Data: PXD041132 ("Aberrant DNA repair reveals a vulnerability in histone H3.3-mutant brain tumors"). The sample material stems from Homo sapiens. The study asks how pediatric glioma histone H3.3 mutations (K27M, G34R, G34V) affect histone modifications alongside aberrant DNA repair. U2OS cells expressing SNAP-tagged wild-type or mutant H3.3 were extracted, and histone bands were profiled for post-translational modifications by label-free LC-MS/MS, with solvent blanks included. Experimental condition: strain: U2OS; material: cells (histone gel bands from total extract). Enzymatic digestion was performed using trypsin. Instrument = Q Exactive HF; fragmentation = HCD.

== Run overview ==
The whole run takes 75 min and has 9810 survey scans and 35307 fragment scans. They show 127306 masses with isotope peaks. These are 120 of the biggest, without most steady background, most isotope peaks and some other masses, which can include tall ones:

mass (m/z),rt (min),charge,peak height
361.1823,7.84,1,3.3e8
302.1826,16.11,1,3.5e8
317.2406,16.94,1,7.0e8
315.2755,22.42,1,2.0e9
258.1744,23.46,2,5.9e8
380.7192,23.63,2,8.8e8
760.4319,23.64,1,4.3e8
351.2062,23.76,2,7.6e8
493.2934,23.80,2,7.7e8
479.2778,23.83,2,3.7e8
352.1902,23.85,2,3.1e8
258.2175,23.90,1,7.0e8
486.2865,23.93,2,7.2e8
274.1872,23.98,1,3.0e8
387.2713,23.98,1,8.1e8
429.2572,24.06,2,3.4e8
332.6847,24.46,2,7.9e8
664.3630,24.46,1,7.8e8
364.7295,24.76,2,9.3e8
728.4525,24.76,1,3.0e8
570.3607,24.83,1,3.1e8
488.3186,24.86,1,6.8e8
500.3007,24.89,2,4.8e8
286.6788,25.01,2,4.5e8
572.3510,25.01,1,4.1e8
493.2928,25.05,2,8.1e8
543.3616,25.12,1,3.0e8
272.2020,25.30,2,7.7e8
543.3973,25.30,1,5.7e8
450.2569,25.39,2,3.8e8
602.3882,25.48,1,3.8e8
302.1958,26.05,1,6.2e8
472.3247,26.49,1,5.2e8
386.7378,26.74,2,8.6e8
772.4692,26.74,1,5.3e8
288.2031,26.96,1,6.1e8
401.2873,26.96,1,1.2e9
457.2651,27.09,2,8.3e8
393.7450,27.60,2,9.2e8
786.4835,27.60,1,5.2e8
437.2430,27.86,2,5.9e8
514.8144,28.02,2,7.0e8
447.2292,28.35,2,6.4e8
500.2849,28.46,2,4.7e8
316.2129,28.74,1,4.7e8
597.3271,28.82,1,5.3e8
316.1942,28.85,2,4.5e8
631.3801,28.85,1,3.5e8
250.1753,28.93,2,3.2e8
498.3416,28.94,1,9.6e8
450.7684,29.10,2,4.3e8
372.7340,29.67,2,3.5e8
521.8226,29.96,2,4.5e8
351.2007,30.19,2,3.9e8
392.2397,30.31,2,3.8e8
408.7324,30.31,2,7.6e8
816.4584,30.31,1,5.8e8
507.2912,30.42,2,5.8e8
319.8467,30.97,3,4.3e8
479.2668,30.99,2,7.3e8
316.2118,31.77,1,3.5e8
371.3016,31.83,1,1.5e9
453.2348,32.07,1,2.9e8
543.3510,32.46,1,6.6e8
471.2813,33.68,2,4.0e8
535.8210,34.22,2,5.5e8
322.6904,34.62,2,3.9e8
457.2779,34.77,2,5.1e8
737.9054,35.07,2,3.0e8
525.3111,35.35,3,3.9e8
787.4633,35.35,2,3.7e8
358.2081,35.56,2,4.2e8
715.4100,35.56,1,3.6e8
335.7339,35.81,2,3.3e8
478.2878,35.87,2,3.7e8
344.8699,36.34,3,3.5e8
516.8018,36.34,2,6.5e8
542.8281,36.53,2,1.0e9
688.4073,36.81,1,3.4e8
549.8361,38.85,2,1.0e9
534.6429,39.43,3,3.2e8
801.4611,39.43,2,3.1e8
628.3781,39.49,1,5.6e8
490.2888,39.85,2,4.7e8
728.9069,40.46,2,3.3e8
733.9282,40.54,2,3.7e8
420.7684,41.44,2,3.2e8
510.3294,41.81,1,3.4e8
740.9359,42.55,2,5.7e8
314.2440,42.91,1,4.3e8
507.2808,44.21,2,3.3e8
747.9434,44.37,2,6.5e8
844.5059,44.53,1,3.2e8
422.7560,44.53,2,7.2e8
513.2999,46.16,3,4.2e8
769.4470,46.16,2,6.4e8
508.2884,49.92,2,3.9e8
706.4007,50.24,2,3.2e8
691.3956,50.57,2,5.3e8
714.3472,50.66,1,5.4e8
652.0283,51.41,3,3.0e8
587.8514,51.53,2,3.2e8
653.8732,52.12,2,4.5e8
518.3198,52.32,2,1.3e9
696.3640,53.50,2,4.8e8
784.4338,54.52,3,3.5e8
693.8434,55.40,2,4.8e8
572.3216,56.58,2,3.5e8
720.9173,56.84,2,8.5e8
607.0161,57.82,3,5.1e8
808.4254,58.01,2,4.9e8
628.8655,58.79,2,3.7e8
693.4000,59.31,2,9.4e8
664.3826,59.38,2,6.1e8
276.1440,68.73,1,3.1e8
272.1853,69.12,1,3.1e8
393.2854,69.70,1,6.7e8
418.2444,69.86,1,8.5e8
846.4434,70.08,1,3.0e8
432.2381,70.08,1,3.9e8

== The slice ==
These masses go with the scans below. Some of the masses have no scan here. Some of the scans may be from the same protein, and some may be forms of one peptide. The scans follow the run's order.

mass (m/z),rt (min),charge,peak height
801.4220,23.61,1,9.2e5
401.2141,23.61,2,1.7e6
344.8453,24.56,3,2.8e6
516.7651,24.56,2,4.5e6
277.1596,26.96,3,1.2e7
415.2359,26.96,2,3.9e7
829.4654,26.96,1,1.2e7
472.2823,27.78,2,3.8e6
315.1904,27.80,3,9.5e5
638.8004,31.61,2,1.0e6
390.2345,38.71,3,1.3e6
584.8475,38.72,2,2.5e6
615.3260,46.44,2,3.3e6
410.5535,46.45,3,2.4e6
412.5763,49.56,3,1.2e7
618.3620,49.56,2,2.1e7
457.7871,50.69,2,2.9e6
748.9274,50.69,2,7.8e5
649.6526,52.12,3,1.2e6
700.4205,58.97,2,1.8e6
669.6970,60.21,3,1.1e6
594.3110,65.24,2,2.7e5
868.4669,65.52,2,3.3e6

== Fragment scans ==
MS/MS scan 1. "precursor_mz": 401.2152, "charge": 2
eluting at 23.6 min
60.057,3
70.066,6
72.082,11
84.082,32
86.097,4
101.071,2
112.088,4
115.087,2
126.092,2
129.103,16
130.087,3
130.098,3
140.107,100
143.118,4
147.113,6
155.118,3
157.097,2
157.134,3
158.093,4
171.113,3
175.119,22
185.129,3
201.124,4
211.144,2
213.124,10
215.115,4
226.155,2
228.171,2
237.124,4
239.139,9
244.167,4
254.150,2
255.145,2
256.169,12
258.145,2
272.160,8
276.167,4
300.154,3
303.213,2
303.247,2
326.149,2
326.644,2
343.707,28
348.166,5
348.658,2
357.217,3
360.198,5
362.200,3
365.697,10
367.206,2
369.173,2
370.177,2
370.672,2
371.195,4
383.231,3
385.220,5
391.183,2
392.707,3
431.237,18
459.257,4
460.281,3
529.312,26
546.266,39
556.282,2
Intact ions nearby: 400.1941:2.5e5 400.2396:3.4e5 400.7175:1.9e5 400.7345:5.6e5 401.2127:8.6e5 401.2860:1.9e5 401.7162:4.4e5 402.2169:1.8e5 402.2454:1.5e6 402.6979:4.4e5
Peptide call: AK[Propionyl]DAGQR (fairly confident, 90%)
Source protein: Proliferation-associated protein 2G4 (PA2G4, Q9UQ80)
Peak identities:
ion	m/z
y1	175.12
y3	360.20
y4	431.24
y5	546.27
y6²⁺	365.70
b2	256.17
b3	371.20
y1-NH3	158.09
b2-NH3	239.14
a2	228.17
prec-NH3²⁺	392.71
immonium Q	101.07
immonium R-NH3	112.09

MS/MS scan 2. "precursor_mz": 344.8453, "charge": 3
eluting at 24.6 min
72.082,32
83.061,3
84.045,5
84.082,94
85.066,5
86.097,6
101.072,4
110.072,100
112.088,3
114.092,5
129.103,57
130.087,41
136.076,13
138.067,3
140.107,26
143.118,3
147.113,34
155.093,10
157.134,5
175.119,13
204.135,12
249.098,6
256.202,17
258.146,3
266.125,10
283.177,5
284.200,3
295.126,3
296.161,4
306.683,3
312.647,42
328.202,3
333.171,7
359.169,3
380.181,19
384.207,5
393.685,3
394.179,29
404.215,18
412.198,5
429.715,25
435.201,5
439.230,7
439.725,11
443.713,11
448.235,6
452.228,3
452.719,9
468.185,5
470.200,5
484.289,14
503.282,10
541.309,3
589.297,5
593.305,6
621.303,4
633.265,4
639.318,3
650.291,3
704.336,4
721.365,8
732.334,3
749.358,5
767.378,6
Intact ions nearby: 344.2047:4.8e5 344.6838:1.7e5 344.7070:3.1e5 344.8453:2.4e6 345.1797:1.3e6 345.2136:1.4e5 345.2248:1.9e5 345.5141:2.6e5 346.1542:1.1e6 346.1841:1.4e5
Peptide call: HQSDRYVK (confident, 99%)
Source protein: Large ribosomal subunit protein eL32 (RPL32, P62910)
Peak identities:
ion	m/z
y1	147.11
y4²⁺	283.18
y6²⁺	384.21
y7²⁺	448.24
b2	266.13
b4	468.19
b5²⁺	312.65
b6²⁺	394.18
b7²⁺	443.71
y1-H2O	129.10
y1-NH3	130.09
y7-H2O²⁺	439.23
y7-NH3²⁺	439.73
b2-NH3	249.10
b7-NH3²⁺	435.20
internal SDR	359.17
immonium V	72.08
immonium Q-NH3	84.05
immonium K-NH3	84.08
immonium Q	101.07
immonium H	110.07
immonium R-NH3	112.09
immonium Y	136.08

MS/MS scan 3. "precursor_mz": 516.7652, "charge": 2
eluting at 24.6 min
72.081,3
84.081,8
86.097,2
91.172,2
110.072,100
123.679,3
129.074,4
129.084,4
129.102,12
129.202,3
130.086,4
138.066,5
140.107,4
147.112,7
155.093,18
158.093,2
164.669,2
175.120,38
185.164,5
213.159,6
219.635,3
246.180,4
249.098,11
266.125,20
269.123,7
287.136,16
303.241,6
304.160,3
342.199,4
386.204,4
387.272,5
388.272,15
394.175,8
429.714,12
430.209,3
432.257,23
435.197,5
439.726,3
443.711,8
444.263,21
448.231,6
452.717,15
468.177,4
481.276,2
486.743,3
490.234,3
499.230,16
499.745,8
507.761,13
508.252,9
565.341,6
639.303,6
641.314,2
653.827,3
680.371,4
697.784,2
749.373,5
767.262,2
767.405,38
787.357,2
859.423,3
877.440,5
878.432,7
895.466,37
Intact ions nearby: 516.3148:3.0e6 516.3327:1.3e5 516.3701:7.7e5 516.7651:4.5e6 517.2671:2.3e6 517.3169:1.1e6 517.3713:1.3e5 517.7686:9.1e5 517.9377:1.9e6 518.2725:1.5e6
Same neutral mass as scan 2, at another charge and at about the same time. The peaks in common include scan 2's b2, b4, b6²⁺, b7²⁺, y1 and y7²⁺.
Peptide call: HQSDRYVK (confident, 99%)
Source protein: Large ribosomal subunit protein eL32 (RPL32, P62910)
Peak identities:
ion	m/z
y1	147.11
y2	246.18
y4	565.34
y5	680.37
y6	767.41
y7	895.47
y7²⁺	448.23
b2	266.13
b4	468.18
b6	787.36
b6²⁺	394.18
b7²⁺	443.71
y1-H2O	129.10
y1-NH3	130.09
y7-H2O	877.44
y7-NH3	878.43
y7-NH3²⁺	439.73
b2-NH3	249.10
b7-NH3²⁺	435.20
prec-H2O²⁺	507.76
prec-NH3²⁺	508.25
immonium V	72.08
immonium K-NH3	84.08
immonium H	110.07

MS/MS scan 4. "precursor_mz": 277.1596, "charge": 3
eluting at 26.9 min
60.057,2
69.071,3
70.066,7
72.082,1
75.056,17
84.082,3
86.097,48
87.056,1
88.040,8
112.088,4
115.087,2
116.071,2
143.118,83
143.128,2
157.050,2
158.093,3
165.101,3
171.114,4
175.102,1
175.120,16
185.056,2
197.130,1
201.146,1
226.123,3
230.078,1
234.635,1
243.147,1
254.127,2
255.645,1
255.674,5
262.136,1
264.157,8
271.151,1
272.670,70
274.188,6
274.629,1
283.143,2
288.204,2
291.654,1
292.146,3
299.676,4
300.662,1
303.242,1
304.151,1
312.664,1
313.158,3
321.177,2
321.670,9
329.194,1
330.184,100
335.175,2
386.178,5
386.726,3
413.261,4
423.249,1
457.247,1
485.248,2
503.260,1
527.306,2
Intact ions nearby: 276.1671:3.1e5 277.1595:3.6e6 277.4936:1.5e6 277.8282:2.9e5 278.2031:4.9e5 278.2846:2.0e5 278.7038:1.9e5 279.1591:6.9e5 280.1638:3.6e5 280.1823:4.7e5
Peptide call: GIDNRVR (fairly confident, 95%)
Source protein: Large ribosomal subunit protein eL32 (RPL32, P62910)
Peak identities:
ion	m/z
y1	175.12
y2	274.19
y4²⁺	272.67
y5²⁺	330.18
y6²⁺	386.73
b2	171.11
y1-NH3	158.09
y3-NH3	413.26
y4-NH3	527.31
y4-NH3²⁺	264.16
y5-H2O²⁺	321.18
y5-NH3²⁺	321.67
a2	143.12
internal DN	230.08
internal NR	271.15
internal DNR	386.18
internal DNRV	485.25
immonium V	72.08
immonium L/I	86.10
immonium N	87.06
immonium D	88.04
immonium R-NH3	112.09

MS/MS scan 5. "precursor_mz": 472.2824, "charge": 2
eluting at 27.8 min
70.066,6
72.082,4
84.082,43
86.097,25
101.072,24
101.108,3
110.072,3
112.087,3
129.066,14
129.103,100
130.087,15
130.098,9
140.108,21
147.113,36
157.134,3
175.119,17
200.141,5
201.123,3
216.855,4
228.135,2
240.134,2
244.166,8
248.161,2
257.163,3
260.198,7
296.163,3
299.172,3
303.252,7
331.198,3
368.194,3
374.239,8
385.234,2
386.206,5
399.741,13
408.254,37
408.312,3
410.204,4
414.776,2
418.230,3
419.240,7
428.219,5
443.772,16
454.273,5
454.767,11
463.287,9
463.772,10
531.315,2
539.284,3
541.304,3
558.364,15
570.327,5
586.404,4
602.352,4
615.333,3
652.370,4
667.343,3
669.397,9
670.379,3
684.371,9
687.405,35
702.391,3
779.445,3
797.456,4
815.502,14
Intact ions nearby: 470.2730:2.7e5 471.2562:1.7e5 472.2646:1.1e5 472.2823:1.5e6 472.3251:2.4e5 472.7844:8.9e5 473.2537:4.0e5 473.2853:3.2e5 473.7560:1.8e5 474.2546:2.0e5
Peptide call: GAKEK[Propionyl]NLK (fairly confident, 90%)
Source protein: Small ribosomal subunit protein uS10 (RPS20, P60866)
Peak identities:
ion	m/z
y1	147.11
y2	260.20
y3	374.24
y4	558.36
y5	687.41
y6	815.50
y6²⁺	408.25
y7²⁺	443.77
b2	129.07
b3	257.16
b4	386.21
b5	570.33
b6	684.37
b7	797.46
y1-H2O	129.10
y1-NH3	130.09
y5-H2O	669.40
y5-NH3	670.38
y6-NH3²⁺	399.74
b3-NH3	240.13
b4-H2O	368.19
b6-NH3	667.34
b7-H2O	779.45
a2	101.07
prec-NH3²⁺	463.77
internal AK	200.14
internal NL	228.14
internal K[Propionyl]N	299.17
internal EK[Propionyl]N-H2O	410.20
internal EK[Propionyl]N	428.22
internal EK[Propionyl]NL	541.30
immonium K-NH3	84.08
immonium L/I	86.10
immonium K	101.11

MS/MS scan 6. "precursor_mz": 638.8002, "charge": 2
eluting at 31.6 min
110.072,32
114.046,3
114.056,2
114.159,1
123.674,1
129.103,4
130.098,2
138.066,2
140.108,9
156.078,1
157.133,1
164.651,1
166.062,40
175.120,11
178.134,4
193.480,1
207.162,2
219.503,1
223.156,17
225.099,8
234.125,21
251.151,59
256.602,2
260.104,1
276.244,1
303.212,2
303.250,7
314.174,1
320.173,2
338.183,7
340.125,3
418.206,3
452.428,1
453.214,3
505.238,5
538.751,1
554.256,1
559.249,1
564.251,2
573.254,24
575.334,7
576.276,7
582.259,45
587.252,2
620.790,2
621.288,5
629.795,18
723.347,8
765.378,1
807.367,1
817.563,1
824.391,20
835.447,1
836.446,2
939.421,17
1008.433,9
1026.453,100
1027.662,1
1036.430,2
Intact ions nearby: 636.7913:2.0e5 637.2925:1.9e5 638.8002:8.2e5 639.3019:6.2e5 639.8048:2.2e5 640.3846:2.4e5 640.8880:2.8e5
Peptide call: IHSDTFASGGER (confident, 99%)
Source protein: TGF-beta-activated kinase 1 and MAP3K7-binding protein 1 (TAB1, Q15750)
Peak identities:
ion	m/z
y1	175.12
y4	418.21
y5	505.24
y6	576.28
y7	723.35
y8	824.39
y9	939.42
y10	1026.45
y11²⁺	582.26
b2	251.15
b3	338.18
b4	453.21
b5	554.26
y6-NH3	559.25
y8-NH3	807.37
y10-H2O	1008.43
y11-H2O²⁺	573.25
b3-H2O	320.17
a2	223.16
prec-H2O²⁺	629.80
internal HS	225.10
internal HSD	340.13
immonium H	110.07

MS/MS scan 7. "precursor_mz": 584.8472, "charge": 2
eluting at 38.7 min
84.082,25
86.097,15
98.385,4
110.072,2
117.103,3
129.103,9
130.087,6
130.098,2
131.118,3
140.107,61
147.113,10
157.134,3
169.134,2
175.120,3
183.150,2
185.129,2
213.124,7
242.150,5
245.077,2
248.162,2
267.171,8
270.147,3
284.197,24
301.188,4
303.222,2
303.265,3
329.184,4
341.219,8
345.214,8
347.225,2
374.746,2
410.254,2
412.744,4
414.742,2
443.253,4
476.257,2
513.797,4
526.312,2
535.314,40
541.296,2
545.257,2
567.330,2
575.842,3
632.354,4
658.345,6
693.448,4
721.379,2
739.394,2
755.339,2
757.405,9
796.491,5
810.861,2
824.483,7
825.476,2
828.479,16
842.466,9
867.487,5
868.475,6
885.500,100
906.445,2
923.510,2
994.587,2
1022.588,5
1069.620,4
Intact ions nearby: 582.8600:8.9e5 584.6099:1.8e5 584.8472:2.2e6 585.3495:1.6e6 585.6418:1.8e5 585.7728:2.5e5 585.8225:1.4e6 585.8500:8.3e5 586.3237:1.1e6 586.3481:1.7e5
Peptide call: VK[Propionyl]GPVRMPTK (fairly confident, 90%)
Source protein: Small ribosomal subunit protein uS10 (RPS20, P60866)
Peak identities:
ion	m/z
y1	147.11
y2	248.16
y3	345.21
y4	476.26
y5	632.35
y7	828.48
y7²⁺	414.74
y8	885.50
y8²⁺	443.25
y9	1069.62
y9²⁺	535.31
b2	284.20
b3	341.22
b6	693.45
b6²⁺	347.23
b7	824.48
b7²⁺	412.74
b9	1022.59
y1-H2O	129.10
y1-NH3	130.09
y8-H2O	867.49
y8-NH3	868.48
y9-H2O²⁺	526.31
b2-NH3	267.17
a7	796.49
a9	994.59
prec-H2O²⁺	575.84
internal K[Propionyl]G	242.15
internal GPVR	410.25
immonium K-NH3	84.08

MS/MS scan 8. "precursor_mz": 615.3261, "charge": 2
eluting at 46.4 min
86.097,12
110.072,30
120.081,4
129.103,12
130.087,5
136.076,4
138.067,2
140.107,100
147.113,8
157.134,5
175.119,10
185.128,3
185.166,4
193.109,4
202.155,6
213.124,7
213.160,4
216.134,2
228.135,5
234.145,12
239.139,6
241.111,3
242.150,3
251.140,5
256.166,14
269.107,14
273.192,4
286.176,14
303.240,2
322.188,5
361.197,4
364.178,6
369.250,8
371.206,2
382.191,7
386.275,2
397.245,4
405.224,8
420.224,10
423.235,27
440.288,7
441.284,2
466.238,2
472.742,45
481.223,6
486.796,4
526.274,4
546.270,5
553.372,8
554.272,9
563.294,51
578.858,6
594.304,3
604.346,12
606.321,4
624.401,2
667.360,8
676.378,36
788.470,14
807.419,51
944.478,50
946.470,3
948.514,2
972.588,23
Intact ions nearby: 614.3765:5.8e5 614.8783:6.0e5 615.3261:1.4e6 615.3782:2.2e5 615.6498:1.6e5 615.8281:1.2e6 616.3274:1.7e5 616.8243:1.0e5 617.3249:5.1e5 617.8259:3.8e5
Peptide call: TK[Propionyl]HMLPSGFR (fairly confident, 90%)
Source protein: Large ribosomal subunit protein eL32 (RPL32, P62910)
Peak identities:
ion	m/z
y1	175.12
y2	322.19
y4	466.24
y5	563.29
y6	676.38
y7	807.42
y8	944.48
y8²⁺	472.74
b2	286.18
b3	423.24
b4	554.27
b5	667.36
y3-H2O	361.20
y5-NH3	546.27
b3-H2O	405.22
prec-H2O²⁺	606.32
internal HM-CO	241.11
internal HM	269.11
internal HML	382.19
immonium L/I	86.10
immonium H	110.07
immonium F	120.08

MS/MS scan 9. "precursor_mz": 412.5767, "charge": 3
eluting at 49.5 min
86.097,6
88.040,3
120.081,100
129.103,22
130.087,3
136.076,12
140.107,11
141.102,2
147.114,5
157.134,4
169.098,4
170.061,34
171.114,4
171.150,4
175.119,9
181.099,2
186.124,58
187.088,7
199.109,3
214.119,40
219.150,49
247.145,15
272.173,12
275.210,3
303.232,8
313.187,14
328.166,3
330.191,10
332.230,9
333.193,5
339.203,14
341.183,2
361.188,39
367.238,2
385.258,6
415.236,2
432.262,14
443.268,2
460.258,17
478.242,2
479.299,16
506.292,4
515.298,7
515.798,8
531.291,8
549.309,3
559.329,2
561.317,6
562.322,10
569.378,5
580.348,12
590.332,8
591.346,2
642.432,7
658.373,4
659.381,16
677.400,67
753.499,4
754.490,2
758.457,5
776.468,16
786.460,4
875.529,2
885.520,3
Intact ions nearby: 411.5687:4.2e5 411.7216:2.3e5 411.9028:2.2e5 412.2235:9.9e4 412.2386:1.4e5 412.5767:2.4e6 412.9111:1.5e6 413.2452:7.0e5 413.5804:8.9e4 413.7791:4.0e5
Peptide call: FVNVVPTFGKK (confident, 99%)
Source protein: Ubiquitin-like FUBI-ribosomal protein eS30 fusion protein (FAU, P62861)
Peak identities:
ion	m/z
y1	147.11
y2	275.21
y3	332.23
y4	479.30
y5	580.35
y6	677.40
y6²⁺	339.20
y7	776.47
y8	875.53
b2	247.15
b3	361.19
b4	460.26
b5	559.33
y1-H2O	129.10
y1-NH3	130.09
y7-H2O	758.46
a2	219.15
a3	333.19
a4	432.26
internal PT-CO	171.11
internal PT-H2O	181.10
internal GK	186.12
internal PT	199.11
internal VN	214.12
internal VNV	313.19
internal PTFGK	531.29
immonium F	120.08

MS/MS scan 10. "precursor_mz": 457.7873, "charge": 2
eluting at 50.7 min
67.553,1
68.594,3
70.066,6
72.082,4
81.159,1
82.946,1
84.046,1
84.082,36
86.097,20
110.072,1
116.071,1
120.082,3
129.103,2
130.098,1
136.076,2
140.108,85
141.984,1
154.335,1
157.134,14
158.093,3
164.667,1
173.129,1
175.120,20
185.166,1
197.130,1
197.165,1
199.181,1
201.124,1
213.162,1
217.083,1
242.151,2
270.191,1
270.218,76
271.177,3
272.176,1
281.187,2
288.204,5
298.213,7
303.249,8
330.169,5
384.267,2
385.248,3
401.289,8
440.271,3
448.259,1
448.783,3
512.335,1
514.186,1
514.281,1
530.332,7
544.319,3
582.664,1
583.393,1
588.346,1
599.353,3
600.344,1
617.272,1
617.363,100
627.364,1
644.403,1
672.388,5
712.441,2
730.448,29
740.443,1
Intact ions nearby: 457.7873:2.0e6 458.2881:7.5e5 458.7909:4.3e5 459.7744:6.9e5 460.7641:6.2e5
Peptide call: K[Propionyl]LSELLR (fairly confident, 85%)
Source protein: Heat shock protein HSP 90-alpha (HSP90AA1, P07900)
Peak identities:
ion	m/z
y1	175.12
y2	288.20
y3	401.29
y4	530.33
y5	617.36
y6	730.45
b2	298.21
b3	385.25
y1-NH3	158.09
y2-H2O	270.19
y2-NH3	271.18
y5-H2O	599.35
y6-H2O	712.44
b2-NH3	281.19
a1	157.13
a2	270.22
prec-H2O²⁺	448.78
internal LS-CO	173.13
internal LS	201.12
internal SE	217.08
internal LSE	330.17
immonium E-H2O	84.05
immonium L/I	86.10

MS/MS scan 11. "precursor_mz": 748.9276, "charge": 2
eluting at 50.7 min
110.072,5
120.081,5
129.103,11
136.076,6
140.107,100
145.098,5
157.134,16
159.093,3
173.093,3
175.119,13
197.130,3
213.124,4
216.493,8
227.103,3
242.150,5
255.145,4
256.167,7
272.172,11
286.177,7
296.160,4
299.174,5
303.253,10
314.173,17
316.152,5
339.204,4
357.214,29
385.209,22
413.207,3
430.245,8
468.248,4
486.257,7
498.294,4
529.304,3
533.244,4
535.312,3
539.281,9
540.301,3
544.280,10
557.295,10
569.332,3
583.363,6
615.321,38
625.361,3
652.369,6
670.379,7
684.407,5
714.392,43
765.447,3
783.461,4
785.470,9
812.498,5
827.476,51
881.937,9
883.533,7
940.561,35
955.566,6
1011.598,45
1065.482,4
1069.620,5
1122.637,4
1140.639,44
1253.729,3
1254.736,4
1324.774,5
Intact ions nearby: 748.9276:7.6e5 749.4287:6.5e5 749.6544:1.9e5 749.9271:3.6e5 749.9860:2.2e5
Peptide call: TAK[Propionyl]EALLVANGTPR (fairly confident, 90%)
Source protein: Aldehyde dehydrogenase family 16 member A1 (ALDH16A1, Q8IZ83)
Peak identities:
ion	m/z
y1	175.12
y2	272.17
y4	430.25
y5	544.28
y6	615.32
y7	714.39
y8	827.48
y9	940.56
y10	1011.60
y11	1140.64
y12	1324.77
b2	173.09
b3	357.21
b4	486.26
b5	557.30
b6	670.38
b7	783.46
y2-NH3	255.15
y11-H2O	1122.64
b3-H2O	339.20
b4-H2O	468.25
b5-H2O	539.28
b6-H2O	652.37
b7-H2O	765.45
a2	145.10
a5	529.30
internal AK[Propionyl]	256.17
internal K[Propionyl]E-CO	286.18
internal K[Propionyl]E-H2O	296.16
internal K[Propionyl]E	314.17
internal AK[Propionyl]E	385.21
internal K[Propionyl]EAL	498.29

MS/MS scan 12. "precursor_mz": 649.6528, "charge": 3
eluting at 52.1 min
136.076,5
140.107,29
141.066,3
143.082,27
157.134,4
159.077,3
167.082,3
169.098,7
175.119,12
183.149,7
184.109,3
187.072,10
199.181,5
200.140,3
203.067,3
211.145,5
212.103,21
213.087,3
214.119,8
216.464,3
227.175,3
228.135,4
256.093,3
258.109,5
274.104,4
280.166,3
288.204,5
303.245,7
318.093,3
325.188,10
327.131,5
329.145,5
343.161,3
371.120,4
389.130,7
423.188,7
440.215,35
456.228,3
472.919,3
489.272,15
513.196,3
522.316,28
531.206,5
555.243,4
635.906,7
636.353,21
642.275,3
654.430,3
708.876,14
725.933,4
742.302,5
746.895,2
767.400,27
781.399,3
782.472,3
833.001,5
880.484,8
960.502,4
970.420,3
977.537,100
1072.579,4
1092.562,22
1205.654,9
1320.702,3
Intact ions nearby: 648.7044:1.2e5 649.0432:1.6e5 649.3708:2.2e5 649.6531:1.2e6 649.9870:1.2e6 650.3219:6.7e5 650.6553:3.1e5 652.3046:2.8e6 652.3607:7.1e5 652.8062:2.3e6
Peptide call: AAADSDPNLDPLMNPHIR (confident, 99%)
Source protein: Zinc finger protein-like 1 (ZFPL1, O95159)
Peak identities:
ion	m/z
y1	175.12
y2	288.20
y4	522.32
y5	636.35
y6	767.40
y7	880.48
y8	977.54
y8²⁺	489.27
y9	1092.56
y10	1205.65
y12²⁺	708.88
b2	143.08
b3	214.12
b4	329.15
b6	531.21
b8	742.30
b10	970.42
y8-NH3	960.50
b6-H2O	513.20
internal AD-CO	159.08
internal PL-CO	183.15
internal PN-CO	184.11
internal AD	187.07
internal NL-CO	200.14
internal DS	203.07
internal PL	211.15
internal PN	212.10
internal DP	213.09
internal NL	228.14
internal ADS-H2O	256.09
internal AAD	258.11
internal ADS	274.10
internal DSD	318.09
internal PNL	325.19
internal DPN	327.13
internal NLD	343.16
internal ADSD	389.13
internal DPNL	440.22
internal PLMN	456.23

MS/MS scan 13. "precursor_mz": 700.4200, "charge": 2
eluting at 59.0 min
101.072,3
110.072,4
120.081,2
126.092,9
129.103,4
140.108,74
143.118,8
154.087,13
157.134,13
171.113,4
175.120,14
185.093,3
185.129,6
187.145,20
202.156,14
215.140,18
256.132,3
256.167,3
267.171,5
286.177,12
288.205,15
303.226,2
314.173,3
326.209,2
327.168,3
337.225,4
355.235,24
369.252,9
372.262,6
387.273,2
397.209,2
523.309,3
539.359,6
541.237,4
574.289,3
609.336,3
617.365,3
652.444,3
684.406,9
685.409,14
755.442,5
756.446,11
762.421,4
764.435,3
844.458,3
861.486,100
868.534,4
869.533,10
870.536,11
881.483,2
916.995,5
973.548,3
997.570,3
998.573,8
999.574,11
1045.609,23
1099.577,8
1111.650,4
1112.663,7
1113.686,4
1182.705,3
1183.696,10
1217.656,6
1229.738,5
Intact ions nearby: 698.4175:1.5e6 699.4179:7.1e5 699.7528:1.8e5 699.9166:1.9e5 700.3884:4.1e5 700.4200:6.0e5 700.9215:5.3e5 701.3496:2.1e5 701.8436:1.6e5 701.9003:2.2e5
Peptide call: GIK[Propionyl]K[Propionyl]PFTEVIR (fairly confident, 90%)
Source protein: Alanine aminotransferase 2 (GPT2, Q8TD30)
Peak identities:
ion	m/z
y1	175.12
y2	288.21
y3	387.27
y5	617.37
y6	764.44
y7	861.49
y8	1045.61
y8²⁺	523.31
y9	1229.74
b2	171.11
b3	355.24
b4	539.36
y7-NH3	844.46
b3-H2O	337.23
a2	143.12
internal PFTEV	574.29
immonium F	120.08

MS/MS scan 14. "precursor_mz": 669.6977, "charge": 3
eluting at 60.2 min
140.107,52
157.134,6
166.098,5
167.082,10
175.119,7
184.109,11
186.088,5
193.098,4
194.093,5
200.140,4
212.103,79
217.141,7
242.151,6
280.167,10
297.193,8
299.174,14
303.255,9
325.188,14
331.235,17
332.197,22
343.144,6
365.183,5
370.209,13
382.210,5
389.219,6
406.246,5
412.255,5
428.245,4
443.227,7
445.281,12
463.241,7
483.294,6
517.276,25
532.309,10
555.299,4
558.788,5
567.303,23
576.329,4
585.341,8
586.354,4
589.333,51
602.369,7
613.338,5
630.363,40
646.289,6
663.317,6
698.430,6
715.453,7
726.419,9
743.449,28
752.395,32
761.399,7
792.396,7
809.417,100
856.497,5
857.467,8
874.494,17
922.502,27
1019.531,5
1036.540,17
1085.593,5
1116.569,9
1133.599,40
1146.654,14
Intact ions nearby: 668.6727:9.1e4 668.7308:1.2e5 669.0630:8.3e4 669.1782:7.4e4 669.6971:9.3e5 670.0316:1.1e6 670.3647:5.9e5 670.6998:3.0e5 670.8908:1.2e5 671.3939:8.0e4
Peptide call: FK[Propionyl]GQILMPNIGYGSNK[Propionyl]K (fairly confident, 90%)
Source protein: Large ribosomal subunit protein eL32 (RPL32, P62910)
Peak identities:
ion	m/z
y2	331.24
y3	445.28
y4	532.31
y5	589.33
y6	752.40
y7	809.42
y8	922.50
y9	1036.54
y10	1133.60
y10²⁺	567.30
b2	332.20
b3	389.22
b4	517.28
b5	630.36
b6	743.45
b7	874.49
b9	1085.59
y7-NH3	792.40
y10-NH3	1116.57
y10-NH3²⁺	558.79
b5-NH3	613.34
b6-NH3	726.42
b7-NH3	857.47
a5	602.37
a6	715.45
internal PN-CO	184.11
internal GQ	186.09
internal PN	212.10
internal K[Propionyl]G	242.15
internal NK[Propionyl]	299.17
internal PNI	325.19
internal MPN	343.14
internal K[Propionyl]GQ	370.21
internal PNIG	382.21
internal GQIL	412.26
internal GSNK[Propionyl]	443.23
internal K[Propionyl]GQI	483.29

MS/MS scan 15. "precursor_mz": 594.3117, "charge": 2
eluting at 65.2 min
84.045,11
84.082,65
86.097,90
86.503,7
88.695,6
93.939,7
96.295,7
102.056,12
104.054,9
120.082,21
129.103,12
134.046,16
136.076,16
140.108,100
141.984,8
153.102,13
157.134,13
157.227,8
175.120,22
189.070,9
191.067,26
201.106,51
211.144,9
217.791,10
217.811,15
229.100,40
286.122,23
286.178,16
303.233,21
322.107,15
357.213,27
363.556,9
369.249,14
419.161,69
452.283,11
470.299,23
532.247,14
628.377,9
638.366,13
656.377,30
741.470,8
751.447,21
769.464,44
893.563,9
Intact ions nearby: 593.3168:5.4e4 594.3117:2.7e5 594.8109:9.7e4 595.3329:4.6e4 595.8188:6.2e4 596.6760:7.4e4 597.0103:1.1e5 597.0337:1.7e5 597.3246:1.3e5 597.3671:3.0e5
Peptide call: TK[Propionyl]ALWLPMGD (fairly confident, 90%)
Source protein: Aldehyde dehydrogenase family 16 member A1 (ALDH16A1, Q8IZ83)
Peak identities:
ion	m/z
y1	134.05
y2	191.07
y3	322.11
y4	419.16
y5	532.25
b2	286.18
b3	357.21
b4	470.30
b5	656.38
b6	769.46
b4-H2O	452.28
b5-H2O	638.37
b6-H2O	751.45
a6	741.47
internal MG	189.07
internal PM-CO	201.11
internal LP	211.14
internal PM	229.10
internal PMG	286.12
internal K[Propionyl]AL	369.25
immonium L/I	86.10
immonium M	104.05

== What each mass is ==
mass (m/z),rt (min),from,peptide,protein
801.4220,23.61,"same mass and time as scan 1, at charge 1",AK[Propionyl]DAGQR,PA2G4
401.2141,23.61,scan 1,AK[Propionyl]DAGQR,PA2G4
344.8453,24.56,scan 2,HQSDRYVK,RPL32
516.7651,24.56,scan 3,HQSDRYVK,RPL32
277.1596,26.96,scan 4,GIDNRVR,RPL32
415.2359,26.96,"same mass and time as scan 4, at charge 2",GIDNRVR,RPL32
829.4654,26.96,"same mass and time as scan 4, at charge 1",GIDNRVR,RPL32
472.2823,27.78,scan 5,GAKEK[Propionyl]NLK,RPS20
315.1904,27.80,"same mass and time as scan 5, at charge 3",GAKEK[Propionyl]NLK,RPS20
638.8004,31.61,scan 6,IHSDTFASGGER,TAB1
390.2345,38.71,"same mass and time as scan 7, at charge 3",VK[Propionyl]GPVRMPTK,RPS20
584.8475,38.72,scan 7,VK[Propionyl]GPVRMPTK,RPS20
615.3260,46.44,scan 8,TK[Propionyl]HMLPSGFR,RPL32
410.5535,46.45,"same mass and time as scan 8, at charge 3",TK[Propionyl]HMLPSGFR,RPL32
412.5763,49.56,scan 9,FVNVVPTFGKK,FAU
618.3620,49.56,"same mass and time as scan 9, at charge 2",FVNVVPTFGKK,FAU
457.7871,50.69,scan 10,K[Propionyl]LSELLR,HSP90AA1
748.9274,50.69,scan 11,TAK[Propionyl]EALLVANGTPR,ALDH16A1
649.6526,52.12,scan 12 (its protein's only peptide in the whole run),AAADSDPNLDPLMNPHIR,ZFPL1 (rests on one peptide)
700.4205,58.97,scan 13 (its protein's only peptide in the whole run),GIK[Propionyl]K[Propionyl]PFTEVIR,GPT2 (rests on one peptide)
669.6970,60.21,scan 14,FK[Propionyl]GQILMPNIGYGSNK[Propionyl]K,RPL32
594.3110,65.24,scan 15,TK[Propionyl]ALWLPMGD,ALDH16A1
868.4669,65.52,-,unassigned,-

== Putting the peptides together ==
- Scans 2, 3, 4, 8 and 14: 4 peptides of Large ribosomal subunit protein eL32 (RPL32, P62910). These scans cover residues 23-30, 40-46 and 49-75 of its 135 residues.
- Scans 5 and 7: 2 peptides of Small ribosomal subunit protein uS10 (RPS20, P60866). These scans cover residues 42-59 of its 119 residues.
- Scans 11 and 15: 2 peptides of Aldehyde dehydrogenase family 16 member A1 (ALDH16A1, Q8IZ83). These scans cover residues 411-424 and 793-802 of its 802 residues.